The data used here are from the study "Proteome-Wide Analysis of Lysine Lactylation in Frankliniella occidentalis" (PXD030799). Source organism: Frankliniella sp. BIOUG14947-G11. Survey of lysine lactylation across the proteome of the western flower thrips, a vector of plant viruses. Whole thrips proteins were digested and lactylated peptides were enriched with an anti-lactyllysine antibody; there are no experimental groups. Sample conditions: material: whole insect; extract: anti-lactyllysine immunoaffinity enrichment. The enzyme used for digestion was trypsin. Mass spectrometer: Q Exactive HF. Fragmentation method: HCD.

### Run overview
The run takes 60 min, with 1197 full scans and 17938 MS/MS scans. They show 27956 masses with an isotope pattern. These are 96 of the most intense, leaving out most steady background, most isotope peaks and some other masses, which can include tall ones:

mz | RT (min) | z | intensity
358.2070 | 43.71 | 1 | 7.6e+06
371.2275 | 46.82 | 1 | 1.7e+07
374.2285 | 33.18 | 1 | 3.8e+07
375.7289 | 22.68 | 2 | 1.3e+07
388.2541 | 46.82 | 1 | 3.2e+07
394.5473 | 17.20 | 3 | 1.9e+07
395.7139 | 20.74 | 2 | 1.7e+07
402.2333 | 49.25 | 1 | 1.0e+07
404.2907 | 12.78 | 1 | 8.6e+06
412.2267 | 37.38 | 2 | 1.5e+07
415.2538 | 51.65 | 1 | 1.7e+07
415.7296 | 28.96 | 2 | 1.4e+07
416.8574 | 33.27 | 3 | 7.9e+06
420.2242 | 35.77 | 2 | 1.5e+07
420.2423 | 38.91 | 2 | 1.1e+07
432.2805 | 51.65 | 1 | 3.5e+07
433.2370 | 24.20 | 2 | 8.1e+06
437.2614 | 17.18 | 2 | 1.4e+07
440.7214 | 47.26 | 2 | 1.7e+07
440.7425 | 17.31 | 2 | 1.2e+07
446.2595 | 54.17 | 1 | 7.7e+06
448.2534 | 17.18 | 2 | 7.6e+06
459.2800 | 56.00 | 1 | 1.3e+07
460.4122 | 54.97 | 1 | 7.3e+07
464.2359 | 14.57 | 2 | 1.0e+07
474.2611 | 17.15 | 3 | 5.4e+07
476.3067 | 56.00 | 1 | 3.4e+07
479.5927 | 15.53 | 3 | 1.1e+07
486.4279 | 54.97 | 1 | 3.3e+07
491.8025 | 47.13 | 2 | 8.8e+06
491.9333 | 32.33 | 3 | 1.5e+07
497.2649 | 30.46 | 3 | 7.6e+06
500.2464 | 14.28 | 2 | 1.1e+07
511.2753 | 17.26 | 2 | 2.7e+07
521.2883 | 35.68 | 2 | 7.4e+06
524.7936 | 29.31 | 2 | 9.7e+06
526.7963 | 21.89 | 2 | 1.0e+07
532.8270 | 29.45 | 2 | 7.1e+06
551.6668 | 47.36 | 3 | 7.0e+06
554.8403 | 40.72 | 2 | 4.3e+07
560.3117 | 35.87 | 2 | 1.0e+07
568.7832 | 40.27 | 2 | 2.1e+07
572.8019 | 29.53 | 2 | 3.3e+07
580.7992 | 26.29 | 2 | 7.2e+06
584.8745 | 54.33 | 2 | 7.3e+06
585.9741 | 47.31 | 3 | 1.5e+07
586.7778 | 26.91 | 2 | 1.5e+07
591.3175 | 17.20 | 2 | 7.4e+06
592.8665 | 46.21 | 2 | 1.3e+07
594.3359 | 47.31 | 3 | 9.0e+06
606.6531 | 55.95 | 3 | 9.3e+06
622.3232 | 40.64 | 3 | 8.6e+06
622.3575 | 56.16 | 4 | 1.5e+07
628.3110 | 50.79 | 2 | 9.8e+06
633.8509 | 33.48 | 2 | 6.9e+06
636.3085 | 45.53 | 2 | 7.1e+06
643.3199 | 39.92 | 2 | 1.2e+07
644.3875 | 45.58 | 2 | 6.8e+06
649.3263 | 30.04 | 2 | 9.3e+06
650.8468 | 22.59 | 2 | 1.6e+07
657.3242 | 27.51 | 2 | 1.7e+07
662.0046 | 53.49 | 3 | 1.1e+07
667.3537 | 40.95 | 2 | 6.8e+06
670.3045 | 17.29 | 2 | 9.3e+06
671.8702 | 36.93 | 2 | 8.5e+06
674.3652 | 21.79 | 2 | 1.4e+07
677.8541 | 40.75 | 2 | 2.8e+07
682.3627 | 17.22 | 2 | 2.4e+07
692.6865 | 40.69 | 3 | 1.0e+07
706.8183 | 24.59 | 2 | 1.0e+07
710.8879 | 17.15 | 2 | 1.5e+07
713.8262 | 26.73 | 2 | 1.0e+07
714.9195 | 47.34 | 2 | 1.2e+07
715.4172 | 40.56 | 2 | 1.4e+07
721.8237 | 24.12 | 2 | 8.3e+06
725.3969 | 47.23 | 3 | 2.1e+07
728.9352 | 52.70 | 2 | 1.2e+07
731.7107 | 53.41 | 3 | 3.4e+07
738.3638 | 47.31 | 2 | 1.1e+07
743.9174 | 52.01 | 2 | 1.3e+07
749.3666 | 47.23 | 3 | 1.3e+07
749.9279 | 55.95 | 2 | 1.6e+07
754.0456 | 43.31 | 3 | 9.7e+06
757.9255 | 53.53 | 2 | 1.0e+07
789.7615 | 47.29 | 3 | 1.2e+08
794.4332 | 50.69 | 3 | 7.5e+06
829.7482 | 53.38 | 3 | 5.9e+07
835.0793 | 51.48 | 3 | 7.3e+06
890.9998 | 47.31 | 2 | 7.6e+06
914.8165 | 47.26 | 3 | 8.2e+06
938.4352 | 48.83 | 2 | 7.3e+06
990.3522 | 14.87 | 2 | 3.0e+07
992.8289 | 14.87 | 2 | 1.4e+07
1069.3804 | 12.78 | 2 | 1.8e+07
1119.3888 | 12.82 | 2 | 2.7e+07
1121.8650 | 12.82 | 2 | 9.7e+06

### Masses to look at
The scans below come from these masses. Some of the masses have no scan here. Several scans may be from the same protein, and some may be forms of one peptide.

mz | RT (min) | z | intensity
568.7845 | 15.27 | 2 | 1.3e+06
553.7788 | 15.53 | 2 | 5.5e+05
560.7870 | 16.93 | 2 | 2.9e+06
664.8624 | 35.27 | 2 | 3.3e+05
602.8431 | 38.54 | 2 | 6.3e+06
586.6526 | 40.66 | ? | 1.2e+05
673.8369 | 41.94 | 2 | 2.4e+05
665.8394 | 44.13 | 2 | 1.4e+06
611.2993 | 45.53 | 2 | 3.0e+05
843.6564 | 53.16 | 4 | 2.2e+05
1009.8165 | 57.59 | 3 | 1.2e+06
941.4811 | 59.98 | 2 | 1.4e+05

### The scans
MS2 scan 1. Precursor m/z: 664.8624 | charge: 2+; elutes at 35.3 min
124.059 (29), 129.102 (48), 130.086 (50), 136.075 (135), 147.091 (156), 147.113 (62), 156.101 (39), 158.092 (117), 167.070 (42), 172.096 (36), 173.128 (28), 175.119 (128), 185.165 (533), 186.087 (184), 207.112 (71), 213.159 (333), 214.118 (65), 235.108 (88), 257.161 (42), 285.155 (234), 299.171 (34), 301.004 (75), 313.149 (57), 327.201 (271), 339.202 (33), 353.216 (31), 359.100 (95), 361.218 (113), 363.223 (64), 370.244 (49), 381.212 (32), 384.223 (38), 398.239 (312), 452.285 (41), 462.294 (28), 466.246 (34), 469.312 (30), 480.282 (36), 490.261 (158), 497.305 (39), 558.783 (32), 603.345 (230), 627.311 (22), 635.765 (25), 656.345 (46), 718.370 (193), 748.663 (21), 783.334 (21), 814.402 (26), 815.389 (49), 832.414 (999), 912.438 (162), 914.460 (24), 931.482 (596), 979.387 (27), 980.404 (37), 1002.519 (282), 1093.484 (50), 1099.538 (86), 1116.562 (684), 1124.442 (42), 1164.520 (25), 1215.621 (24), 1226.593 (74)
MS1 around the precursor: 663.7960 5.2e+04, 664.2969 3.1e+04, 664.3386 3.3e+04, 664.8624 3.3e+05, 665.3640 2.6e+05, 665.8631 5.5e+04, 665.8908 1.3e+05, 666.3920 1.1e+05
Top candidate: LVNAVNDIEK[Carboxymethyl]R
Conf.: leaning
Matched peaks: 158.092 (y1-NH3) | 175.119 (y1) | 185.165 (a2) | 186.087 (NA internal) | 213.159 (b2) | 214.118 (VN internal) | 285.155 (VNA internal) | 327.201 (b3) | 361.218 (y2) | 370.244 (a4) | 381.212 (b4-NH3) | 384.223 (VNAV internal) | 398.239 (b4) | 466.246 (y7++) | 469.312 (a5) | 480.282 (b5-NH3) | 490.261 (y3) | 497.305 (b5) | 558.783 (y9++) | 603.345 (y4) | 656.345 (p-NH3++) | 718.370 (y5) | 814.402 (y6-H2O) | 815.389 (y6-NH3) | 832.414 (y6) | 914.460 (y7-NH3) | 931.482 (y7) | 1002.519 (y8) | 1099.538 (y9-NH3) | 1116.562 (y9) | 1215.621 (y10)

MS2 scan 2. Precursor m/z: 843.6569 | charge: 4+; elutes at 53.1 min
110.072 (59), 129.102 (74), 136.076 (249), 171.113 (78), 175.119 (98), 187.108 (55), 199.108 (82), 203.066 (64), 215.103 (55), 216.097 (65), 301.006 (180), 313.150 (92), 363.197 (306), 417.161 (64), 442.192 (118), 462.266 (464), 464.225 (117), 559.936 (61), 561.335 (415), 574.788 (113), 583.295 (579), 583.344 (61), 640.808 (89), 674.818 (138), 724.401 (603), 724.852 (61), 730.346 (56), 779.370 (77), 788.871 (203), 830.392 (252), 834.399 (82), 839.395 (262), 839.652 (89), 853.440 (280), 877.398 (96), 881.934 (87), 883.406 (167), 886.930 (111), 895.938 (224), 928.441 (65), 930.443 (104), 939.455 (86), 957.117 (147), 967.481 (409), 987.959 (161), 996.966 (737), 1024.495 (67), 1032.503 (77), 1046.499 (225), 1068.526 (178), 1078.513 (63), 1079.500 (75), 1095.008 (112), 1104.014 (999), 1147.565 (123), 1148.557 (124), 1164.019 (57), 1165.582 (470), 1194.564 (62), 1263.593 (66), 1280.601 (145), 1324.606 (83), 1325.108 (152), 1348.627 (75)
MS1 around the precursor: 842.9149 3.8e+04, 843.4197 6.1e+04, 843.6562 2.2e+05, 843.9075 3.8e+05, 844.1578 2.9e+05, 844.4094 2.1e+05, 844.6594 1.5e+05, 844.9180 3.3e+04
Top candidate: TDKHPPK[Lactyl]NWGDVETLSDVDPTNEYVVSTR
Conf.: leaning
Not ruled out: TDK[Lactyl]HPPKNWGDVETLSDVDPTNEYVVSTR (doubtful)
These differ only in where the modification sits.
Matched peaks (best match): 110.072 (Imm-H) | 136.076 (Imm-Y) | 171.113 (PT-CO internal) | 175.119 (y1) | 187.108 (VS internal) | 199.108 (PT internal) | 203.066 (SD internal) | 215.103 (DV internal) | 216.097 (TN internal) | 313.150 (PTN internal) | 363.197 (y3) | 417.161 (SDVD internal) | 442.192 (PTNE internal) | 462.266 (y4) | 464.225 (b4-H2O) | 559.936 (b14+++) | 561.335 (y5) | 583.295 (y10++) | 640.808 (y11++) | 674.818 (b11++) | 724.401 (y6) | 788.871 (b13++) | 830.392 (b14-H2O++) | 839.395 (b14++) | 853.440 (y7) | 883.406 (b23+++) | 886.930 (b15-H2O++) | 895.938 (b15++) | 930.443 (b16-H2O++) | 939.455 (b16++) | 967.481 (y8) | 987.959 (b17-H2O++) | 996.966 (b17++) | 1046.499 (b18++) | 1068.526 (y9) | 1095.008 (b19-H2O++) | 1104.014 (b19++) | 1147.565 (y10-H2O) | 1148.557 (y10-NH3) | 1165.582 (y10) | 1263.593 (y11-NH3) | 1280.601 (y11) | 1324.606 (b23++) | 1325.108 (b23++ iso1) | 1348.627 (b11)

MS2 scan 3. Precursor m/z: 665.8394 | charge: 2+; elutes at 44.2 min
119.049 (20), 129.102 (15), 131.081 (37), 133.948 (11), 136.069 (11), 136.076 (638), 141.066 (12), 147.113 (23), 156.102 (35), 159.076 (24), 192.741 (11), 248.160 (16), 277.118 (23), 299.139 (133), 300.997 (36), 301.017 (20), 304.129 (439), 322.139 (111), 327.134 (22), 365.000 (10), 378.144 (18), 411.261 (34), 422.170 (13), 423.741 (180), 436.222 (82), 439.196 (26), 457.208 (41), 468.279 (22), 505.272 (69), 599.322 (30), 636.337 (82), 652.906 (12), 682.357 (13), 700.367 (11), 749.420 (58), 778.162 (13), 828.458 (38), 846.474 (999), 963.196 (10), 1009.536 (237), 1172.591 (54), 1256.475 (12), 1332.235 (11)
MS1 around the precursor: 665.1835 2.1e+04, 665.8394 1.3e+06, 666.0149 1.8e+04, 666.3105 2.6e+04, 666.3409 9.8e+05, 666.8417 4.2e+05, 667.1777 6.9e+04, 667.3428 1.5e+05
Top candidate: GTYYPLK[Lactyl]GMTK
Conf.: fairly confident
Matched peaks: 129.102 (y1-H2O) | 131.081 (a2) | 136.076 (Imm-Y) | 141.066 (b2-H2O) | 147.113 (y1) | 159.076 (b2) | 248.160 (y2) | 299.139 (YY-CO internal) | 304.129 (b3-H2O) | 322.139 (b3) | 327.134 (YY internal) | 411.261 (PLK[Lactyl] internal) | 423.741 (y7++) | 436.222 (y4) | 468.279 (PLK[Lactyl]G internal) | 505.272 (y8++) | 599.322 (PLK[Lactyl]GM internal) | 636.337 (y5) | 700.367 (PLK[Lactyl]GMT internal) | 749.420 (y6) | 828.458 (y7-H2O) | 846.474 (y7) | 1009.536 (y8) | 1172.591 (y9)

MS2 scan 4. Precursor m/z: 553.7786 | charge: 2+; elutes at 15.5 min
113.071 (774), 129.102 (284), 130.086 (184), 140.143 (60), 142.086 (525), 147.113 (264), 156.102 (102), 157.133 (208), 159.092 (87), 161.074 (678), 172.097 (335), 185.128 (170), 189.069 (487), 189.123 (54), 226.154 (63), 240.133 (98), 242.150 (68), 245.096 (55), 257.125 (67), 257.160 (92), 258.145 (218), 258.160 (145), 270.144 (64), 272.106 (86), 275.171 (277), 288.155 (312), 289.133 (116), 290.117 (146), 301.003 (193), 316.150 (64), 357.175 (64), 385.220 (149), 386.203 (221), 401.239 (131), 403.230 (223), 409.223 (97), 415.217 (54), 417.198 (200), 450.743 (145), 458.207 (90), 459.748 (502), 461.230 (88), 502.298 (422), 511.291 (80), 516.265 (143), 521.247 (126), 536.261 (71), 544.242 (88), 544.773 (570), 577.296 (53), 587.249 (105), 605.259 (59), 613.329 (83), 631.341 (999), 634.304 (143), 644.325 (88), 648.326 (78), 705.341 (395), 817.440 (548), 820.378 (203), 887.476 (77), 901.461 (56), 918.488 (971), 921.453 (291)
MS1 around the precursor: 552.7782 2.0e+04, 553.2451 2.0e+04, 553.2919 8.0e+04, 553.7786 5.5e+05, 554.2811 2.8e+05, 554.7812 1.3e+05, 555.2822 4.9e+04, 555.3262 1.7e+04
Top candidate: GMTK[Carboxymethyl]EVQQK
Conf.: leaning
Matched peaks: 129.102 (y1-H2O) | 130.086 (y1-NH3) | 147.113 (y1) | 161.074 (a2) | 189.069 (b2) | 257.125 (QQ internal) | 257.160 (y2-H2O) | 258.145 (y2-NH3) | 270.144 (TK[Carboxymethyl]-H2O internal) | 272.106 (b3-H2O) | 275.171 (y2) | 288.155 (TK[Carboxymethyl] internal) | 290.117 (b3) | 316.150 (K[Carboxymethyl]E internal) | 357.175 (EVQ internal) | 385.220 (y3-H2O) | 386.203 (y3-NH3) | 403.230 (y3) | 409.223 (y6++) | 415.217 (K[Carboxymethyl]EV internal) | 417.198 (TK[Carboxymethyl]E internal) | 450.743 (y7-H2O++) | 458.207 (b4-H2O) | 459.748 (y7++) | 502.298 (y4) | 516.265 (y8-H2O++) | 544.773 (p-H2O++) | 587.249 (b5-H2O) | 605.259 (b5) | 613.329 (y5-H2O) | 631.341 (y5) | 817.440 (y6) | 901.461 (y7-NH3) | 918.488 (y7)

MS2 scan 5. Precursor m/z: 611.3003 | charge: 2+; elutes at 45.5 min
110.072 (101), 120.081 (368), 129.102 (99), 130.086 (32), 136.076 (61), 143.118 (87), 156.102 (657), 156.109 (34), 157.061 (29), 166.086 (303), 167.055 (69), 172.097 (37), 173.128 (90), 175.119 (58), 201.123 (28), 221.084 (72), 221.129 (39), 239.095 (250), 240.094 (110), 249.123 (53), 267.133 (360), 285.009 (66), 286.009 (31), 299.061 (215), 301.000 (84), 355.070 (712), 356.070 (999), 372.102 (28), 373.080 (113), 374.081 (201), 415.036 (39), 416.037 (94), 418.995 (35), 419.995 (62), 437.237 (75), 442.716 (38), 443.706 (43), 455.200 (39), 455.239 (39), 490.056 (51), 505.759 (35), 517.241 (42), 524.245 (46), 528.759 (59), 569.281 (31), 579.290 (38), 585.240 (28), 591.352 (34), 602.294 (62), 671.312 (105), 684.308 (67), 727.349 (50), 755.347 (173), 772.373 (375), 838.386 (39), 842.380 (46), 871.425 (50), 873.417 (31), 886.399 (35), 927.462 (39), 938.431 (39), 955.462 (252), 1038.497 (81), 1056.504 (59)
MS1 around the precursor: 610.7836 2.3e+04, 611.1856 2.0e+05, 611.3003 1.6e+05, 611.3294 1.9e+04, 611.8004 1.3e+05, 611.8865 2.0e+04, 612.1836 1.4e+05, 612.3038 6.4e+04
Top candidate: GIFHNDAK[Lactyl]TF
Conf.: fairly confident
Matched peaks: 110.072 (Imm-H) | 120.081 (Imm-F) | 143.118 (a2) | 166.086 (y1) | 249.123 (y2-H2O) | 267.133 (y2) | 443.706 (y7-H2O++) | 455.239 (b4) | 517.241 (y8-H2O++) | 528.759 (b9++) | 569.281 (b5) | 602.294 (p-H2O++) | 684.308 (b6) | 727.349 (a7) | 755.347 (b7) | 886.399 (y7-H2O) | 927.462 (a8) | 938.431 (b8-NH3) | 955.462 (b8) | 1038.497 (b9-H2O) | 1056.504 (b9)

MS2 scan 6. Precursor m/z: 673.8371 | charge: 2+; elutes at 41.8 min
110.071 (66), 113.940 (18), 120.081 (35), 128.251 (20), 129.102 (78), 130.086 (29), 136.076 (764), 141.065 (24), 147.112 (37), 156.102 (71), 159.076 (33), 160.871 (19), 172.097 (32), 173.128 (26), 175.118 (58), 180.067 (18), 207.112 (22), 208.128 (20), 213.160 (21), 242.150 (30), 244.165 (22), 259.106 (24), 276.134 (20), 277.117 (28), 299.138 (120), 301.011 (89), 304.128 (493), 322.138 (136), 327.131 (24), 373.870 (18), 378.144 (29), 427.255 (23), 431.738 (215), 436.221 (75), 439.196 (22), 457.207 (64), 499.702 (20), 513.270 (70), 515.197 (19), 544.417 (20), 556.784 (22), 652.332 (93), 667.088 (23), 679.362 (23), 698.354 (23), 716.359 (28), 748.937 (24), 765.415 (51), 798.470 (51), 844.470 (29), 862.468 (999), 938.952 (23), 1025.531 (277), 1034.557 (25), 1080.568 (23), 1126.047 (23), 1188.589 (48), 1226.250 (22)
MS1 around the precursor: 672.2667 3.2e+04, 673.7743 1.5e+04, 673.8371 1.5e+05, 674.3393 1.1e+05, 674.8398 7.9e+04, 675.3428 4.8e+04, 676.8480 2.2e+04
Relative to scan 3, this peptide measures about 16.00 Da heavier. Recurring here: scan 3's b2, b3 and y1. Moved by the same mass, divided by the ion's charge: scan 3's y5 to 652.332, y6 to 765.415, y7 to 862.468, y7++ to 431.738, y8 to 1025.531.
Top candidate: GTYYPLK[Lactyl]GM[Oxidation]TK
Conf.: fairly confident
Matched peaks: 129.102 (y1-H2O) | 130.086 (y1-NH3) | 136.076 (Imm-Y) | 141.065 (b2-H2O) | 147.112 (y1) | 159.076 (b2) | 299.138 (YY-CO internal) | 304.128 (b3-H2O) | 322.138 (b3) | 327.131 (YY internal) | 431.738 (y7++) | 513.270 (y8++) | 652.332 (y5) | 716.359 (PLK[Lactyl]GM[Oxidation]T internal) | 765.415 (y6) | 798.470 (y7-CH4SO) | 862.468 (y7) | 1025.531 (y8) | 1188.589 (y9)

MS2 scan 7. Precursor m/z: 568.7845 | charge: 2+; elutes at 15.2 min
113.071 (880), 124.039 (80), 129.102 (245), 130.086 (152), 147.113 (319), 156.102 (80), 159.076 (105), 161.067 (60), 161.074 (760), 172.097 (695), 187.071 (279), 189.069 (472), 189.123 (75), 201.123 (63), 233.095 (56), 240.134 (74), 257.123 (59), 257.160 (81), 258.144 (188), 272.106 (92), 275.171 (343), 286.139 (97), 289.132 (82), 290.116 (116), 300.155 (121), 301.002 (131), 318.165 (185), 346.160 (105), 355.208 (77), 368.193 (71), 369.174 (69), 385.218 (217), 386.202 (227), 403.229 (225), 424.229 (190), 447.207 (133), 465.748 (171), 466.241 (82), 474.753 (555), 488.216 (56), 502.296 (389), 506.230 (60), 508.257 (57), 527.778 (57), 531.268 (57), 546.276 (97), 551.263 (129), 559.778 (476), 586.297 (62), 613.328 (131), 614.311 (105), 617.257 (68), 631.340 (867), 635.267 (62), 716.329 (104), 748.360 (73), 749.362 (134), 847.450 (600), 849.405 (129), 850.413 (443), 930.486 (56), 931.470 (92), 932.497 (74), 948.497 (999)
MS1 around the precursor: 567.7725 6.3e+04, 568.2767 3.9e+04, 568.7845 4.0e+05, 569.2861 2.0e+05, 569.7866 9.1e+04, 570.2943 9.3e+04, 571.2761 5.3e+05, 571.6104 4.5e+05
Top candidate: GM[Oxidation]TK[Lactyl]EVQQK
Conf.: fairly confident
Matched peaks: 129.102 (y1-H2O) | 130.086 (y1-NH3) | 147.113 (y1) | 257.160 (y2-H2O) | 258.144 (y2-NH3) | 275.171 (y2) | 385.218 (y3-H2O) | 386.202 (y3-NH3) | 403.229 (y3) | 488.216 (b4-H2O) | 502.296 (y4) | 506.230 (b4) | 531.268 (y8-H2O++) | 559.778 (p-H2O++) | 613.328 (y5-H2O) | 614.311 (y5-NH3) | 617.257 (b5-H2O) | 631.340 (y5) | 635.267 (b5) | 716.329 (b6-H2O) | 932.497 (y7)

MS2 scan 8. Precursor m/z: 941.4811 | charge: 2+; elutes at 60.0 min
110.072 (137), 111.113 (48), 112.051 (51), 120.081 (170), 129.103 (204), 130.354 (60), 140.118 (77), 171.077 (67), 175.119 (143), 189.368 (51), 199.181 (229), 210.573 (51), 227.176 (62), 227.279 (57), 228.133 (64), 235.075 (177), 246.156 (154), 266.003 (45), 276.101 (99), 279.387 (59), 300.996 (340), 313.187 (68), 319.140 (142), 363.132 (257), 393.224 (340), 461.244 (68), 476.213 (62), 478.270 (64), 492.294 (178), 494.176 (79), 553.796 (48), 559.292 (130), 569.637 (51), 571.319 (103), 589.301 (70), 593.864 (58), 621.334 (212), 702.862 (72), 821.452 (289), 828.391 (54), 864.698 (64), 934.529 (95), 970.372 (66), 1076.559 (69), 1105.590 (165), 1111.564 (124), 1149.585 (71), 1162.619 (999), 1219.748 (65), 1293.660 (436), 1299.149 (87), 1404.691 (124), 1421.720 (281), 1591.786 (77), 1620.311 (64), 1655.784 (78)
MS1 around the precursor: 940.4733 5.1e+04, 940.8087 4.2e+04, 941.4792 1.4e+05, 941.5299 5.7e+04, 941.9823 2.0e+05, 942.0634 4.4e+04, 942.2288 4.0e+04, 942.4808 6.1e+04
Top candidate: LISM[Oxidation]QMGGNLK[Lactyl]EVFAR
Conf.: fairly confident
Matched peaks: 120.081 (Imm-F) | 175.119 (y1) | 199.181 (a2) | 227.176 (b2) | 228.133 (NL internal) | 235.075 (SM[Oxidation] internal) | 246.156 (y2) | 276.101 (M[Oxidation]Q internal) | 363.132 (SM[Oxidation]Q internal) | 393.224 (y3) | 461.244 (b4) | 476.213 (ISM[Oxidation]Q internal) | 492.294 (y4) | 494.176 (SM[Oxidation]QM internal) | 589.301 (b5) | 621.334 (y5) | 821.452 (y6) | 828.391 (y14++) | 934.529 (y7) | 1105.590 (y9) | 1162.619 (y10) | 1293.660 (y11) | 1404.691 (y12-NH3) | 1421.720 (y12) | 1591.786 (y14-CH4SO) | 1655.784 (y14)

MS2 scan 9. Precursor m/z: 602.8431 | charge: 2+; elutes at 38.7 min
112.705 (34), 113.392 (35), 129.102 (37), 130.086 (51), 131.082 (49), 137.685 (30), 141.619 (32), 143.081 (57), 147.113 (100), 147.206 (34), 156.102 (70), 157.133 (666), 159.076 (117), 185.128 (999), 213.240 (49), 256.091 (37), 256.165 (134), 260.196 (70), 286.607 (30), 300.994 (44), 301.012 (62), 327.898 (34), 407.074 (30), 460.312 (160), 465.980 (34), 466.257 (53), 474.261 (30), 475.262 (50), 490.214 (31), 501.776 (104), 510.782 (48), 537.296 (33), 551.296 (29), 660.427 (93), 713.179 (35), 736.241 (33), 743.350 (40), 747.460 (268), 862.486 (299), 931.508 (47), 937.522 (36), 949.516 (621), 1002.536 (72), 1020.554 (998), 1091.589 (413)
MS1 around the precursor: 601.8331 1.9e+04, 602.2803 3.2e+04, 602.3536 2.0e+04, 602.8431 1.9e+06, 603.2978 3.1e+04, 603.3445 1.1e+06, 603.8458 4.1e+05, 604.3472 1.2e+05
Top candidate: LAASDSK[Lactyl]SLLK
Conf.: fairly confident
Matched peaks: 129.102 (y1-H2O) | 130.086 (y1-NH3) | 131.082 (AS-CO internal) | 143.081 (AA internal) | 147.113 (y1) | 157.133 (a2) | 159.076 (AS internal) | 185.128 (b2) | 256.165 (b3) | 260.196 (y2) | 460.312 (y4) | 466.257 (y8-H2O++) | 475.262 (y8++) | 490.214 (SDSK[Lactyl] internal) | 501.776 (y9-H2O++) | 510.782 (y9++) | 537.296 (y10-H2O++) | 660.427 (y5) | 747.460 (y6) | 862.486 (y7) | 931.508 (y8-H2O) | 949.516 (y8) | 1002.536 (y9-H2O) | 1020.554 (y9) | 1091.589 (y10)

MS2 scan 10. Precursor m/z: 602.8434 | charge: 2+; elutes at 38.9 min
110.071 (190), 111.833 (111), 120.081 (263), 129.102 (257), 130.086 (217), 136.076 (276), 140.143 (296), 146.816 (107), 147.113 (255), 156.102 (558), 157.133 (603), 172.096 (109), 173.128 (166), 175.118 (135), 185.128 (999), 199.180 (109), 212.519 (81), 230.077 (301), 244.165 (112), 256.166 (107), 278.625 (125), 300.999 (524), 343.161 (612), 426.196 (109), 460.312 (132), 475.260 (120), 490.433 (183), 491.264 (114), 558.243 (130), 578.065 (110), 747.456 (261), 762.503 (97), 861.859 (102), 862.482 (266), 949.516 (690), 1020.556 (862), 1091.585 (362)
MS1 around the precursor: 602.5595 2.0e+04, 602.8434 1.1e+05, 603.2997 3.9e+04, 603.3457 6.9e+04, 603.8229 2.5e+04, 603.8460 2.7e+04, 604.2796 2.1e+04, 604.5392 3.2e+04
The same precursor as scan 9 and at about the same time. The peaks in common include scan 9's y1, y4, y6, y7, y8, y8++, y9 and y10.
Top candidate: LAASDSK[Lactyl]SLLK
Conf.: leaning
Matched peaks: 129.102 (y1-H2O) | 130.086 (y1-NH3) | 147.113 (y1) | 157.133 (a2) | 185.128 (b2) | 256.166 (b3) | 460.312 (y4) | 475.260 (y8++) | 747.456 (y6) | 862.482 (y7) | 949.516 (y8) | 1020.556 (y9) | 1091.585 (y10)

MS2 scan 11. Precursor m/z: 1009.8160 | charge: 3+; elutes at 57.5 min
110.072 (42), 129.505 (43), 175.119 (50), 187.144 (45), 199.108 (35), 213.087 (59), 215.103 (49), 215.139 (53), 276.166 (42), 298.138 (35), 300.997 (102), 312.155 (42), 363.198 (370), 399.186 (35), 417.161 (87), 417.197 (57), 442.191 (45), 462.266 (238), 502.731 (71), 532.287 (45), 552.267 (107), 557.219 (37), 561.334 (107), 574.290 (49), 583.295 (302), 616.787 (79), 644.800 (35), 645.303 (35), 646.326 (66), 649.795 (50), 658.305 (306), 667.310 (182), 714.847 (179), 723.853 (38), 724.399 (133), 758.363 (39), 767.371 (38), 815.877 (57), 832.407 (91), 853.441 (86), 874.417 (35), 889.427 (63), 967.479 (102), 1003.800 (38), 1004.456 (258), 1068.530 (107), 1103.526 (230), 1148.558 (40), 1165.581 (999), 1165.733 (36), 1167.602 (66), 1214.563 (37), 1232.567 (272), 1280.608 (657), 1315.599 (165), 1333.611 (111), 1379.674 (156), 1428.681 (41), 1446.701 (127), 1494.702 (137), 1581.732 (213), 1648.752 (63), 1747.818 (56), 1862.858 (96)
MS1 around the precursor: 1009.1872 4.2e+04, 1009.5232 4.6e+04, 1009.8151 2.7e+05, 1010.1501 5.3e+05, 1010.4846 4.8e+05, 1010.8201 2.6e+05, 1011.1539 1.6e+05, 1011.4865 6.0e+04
Top candidate: HPPK[Lactyl]NWGDVETLSDVDPTNEYVVSTR
Conf.: fairly confident
Matched peaks: 110.072 (Imm-H) | 175.119 (y1) | 187.144 (TL-CO internal) | 199.108 (PT internal) | 213.087 (DP internal) | 215.103 (DV internal) | 215.139 (TL internal) | 276.166 (y2) | 312.155 (VDP internal) | 363.198 (y3) | 417.161 (SDVD internal) | 417.197 (TLSD internal) | 442.191 (PTNE internal) | 462.266 (y4) | 502.731 (b8++) | 532.287 (b4) | 552.267 (b9++) | 561.334 (y5) | 574.290 (y10-H2O++) | 583.295 (y10++) | 616.787 (b10++) | 646.326 (b5) | 658.305 (b11-H2O++) | 667.310 (b11++) | 714.847 (b12-H2O++) | 723.853 (b12++) | 724.399 (y6) | 758.363 (b13-H2O++) | 767.371 (b13++) | 815.877 (b14-H2O++) | 832.407 (b6) | 853.441 (y7) | 874.417 (b15++) | 889.427 (b7) | 967.479 (y8) | 1003.800 (p-H2O+++) | 1004.456 (b8) | 1068.530 (y9) | 1103.526 (b9) | 1148.558 (y10-NH3) | 1165.581 (y10) | 1214.563 (b10-H2O) | 1232.567 (b10) | 1280.608 (y11) | 1315.599 (b11-H2O) | 1333.611 (b11) | 1379.674 (y12) | 1428.681 (b12-H2O) | 1446.701 (b12) | 1494.702 (y13) | 1581.732 (y14) | 1648.752 (b14) | 1747.818 (b15) | 1862.858 (b16)

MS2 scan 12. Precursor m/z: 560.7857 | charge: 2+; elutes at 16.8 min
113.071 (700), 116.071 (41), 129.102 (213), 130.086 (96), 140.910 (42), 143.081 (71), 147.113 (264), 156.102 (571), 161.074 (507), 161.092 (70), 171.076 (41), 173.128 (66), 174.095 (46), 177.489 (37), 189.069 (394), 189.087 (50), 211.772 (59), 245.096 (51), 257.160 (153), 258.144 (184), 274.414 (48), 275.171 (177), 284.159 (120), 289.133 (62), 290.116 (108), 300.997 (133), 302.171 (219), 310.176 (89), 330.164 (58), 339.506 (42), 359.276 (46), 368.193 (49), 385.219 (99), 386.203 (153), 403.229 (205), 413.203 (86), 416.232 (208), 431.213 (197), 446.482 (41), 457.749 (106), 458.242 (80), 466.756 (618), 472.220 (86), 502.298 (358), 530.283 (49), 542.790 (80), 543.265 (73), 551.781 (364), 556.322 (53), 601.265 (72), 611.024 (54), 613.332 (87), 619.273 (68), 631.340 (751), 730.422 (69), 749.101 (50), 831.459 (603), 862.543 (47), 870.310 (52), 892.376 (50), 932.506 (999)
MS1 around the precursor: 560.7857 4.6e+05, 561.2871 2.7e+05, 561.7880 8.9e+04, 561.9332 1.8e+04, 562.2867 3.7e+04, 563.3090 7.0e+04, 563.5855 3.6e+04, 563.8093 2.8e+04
Relative to scan 7, this peptide measures about 16.00 Da lighter. The peaks in common include scan 7's y1, y2, y3, y4, y5 and y7. Shifted by that mass: that scan's b5 to 619.273.
Top candidate: GMTK[Lactyl]EVQQK
Conf.: fairly confident
Matched peaks: 129.102 (y1-H2O) | 130.086 (y1-NH3) | 147.113 (y1) | 161.074 (a2) | 189.069 (b2) | 257.160 (y2-H2O) | 258.144 (y2-NH3) | 275.171 (y2) | 284.159 (TK[Lactyl]-H2O internal) | 290.116 (b3) | 302.171 (TK[Lactyl] internal) | 330.164 (K[Lactyl]E internal) | 385.219 (y3-H2O) | 386.203 (y3-NH3) | 403.229 (y3) | 413.203 (TK[Lactyl]E-H2O internal) | 416.232 (y6++) | 431.213 (TK[Lactyl]E internal) | 457.749 (y7-H2O++) | 458.242 (y7-NH3++) | 466.756 (y7++) | 472.220 (b4-H2O) | 502.298 (y4) | 530.283 (TK[Lactyl]EV internal) | 551.781 (p-H2O++) | 601.265 (b5-H2O) | 613.332 (y5-H2O) | 619.273 (b5) | 631.340 (y5) | 831.459 (y6) | 932.506 (y7)

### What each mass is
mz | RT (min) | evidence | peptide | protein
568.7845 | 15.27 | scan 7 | GM[Oxidation]TK[Lactyl]EVQQK | arginine kinase (A0A9C6WRU5)
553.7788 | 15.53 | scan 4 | GMTK[Carboxymethyl]EVQQK (uncertain) | arginine kinase (A0A9C6WRU5), if the peptide is right
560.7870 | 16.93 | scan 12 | GMTK[Lactyl]EVQQK | arginine kinase (A0A9C6WRU5)
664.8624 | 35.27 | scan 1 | LVNAVNDIEK[Carboxymethyl]R (uncertain) | arginine kinase (A0A9C6WRU5), if the peptide is right
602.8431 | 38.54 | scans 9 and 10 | LAASDSK[Lactyl]SLLK | arginine kinase (A0A9C6WRU5)
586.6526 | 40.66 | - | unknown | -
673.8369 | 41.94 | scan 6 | GTYYPLK[Lactyl]GM[Oxidation]TK | arginine kinase (A0A9C6WRU5)
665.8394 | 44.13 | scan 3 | GTYYPLK[Lactyl]GMTK | arginine kinase (A0A9C6WRU5)
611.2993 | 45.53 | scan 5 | GIFHNDAK[Lactyl]TF | arginine kinase (A0A9C6WRU5)
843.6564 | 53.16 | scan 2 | TDKHPPK[Lactyl]NWGDVETLSDVDPTNEYVVSTR (site uncertain) | arginine kinase (A0A9C6WRU5)
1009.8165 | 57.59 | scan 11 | HPPK[Lactyl]NWGDVETLSDVDPTNEYVVSTR | arginine kinase (A0A9C6WRU5)
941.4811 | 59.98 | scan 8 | LISM[Oxidation]QMGGNLK[Lactyl]EVFAR | arginine kinase (A0A9C6WRU5)

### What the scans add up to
- Scans 2, 3, 5, 6, 7, 8, 9, 11 and 12: 7 peptides of arginine kinase (LOC113213340, A0A9C6WRU5, Frankliniella occidentalis). These scans cover residues 46-56, 124-152, 193-208, 237-246 and 258-273 of its 384 residues. Scans 1, 4 and 10 may belong here too.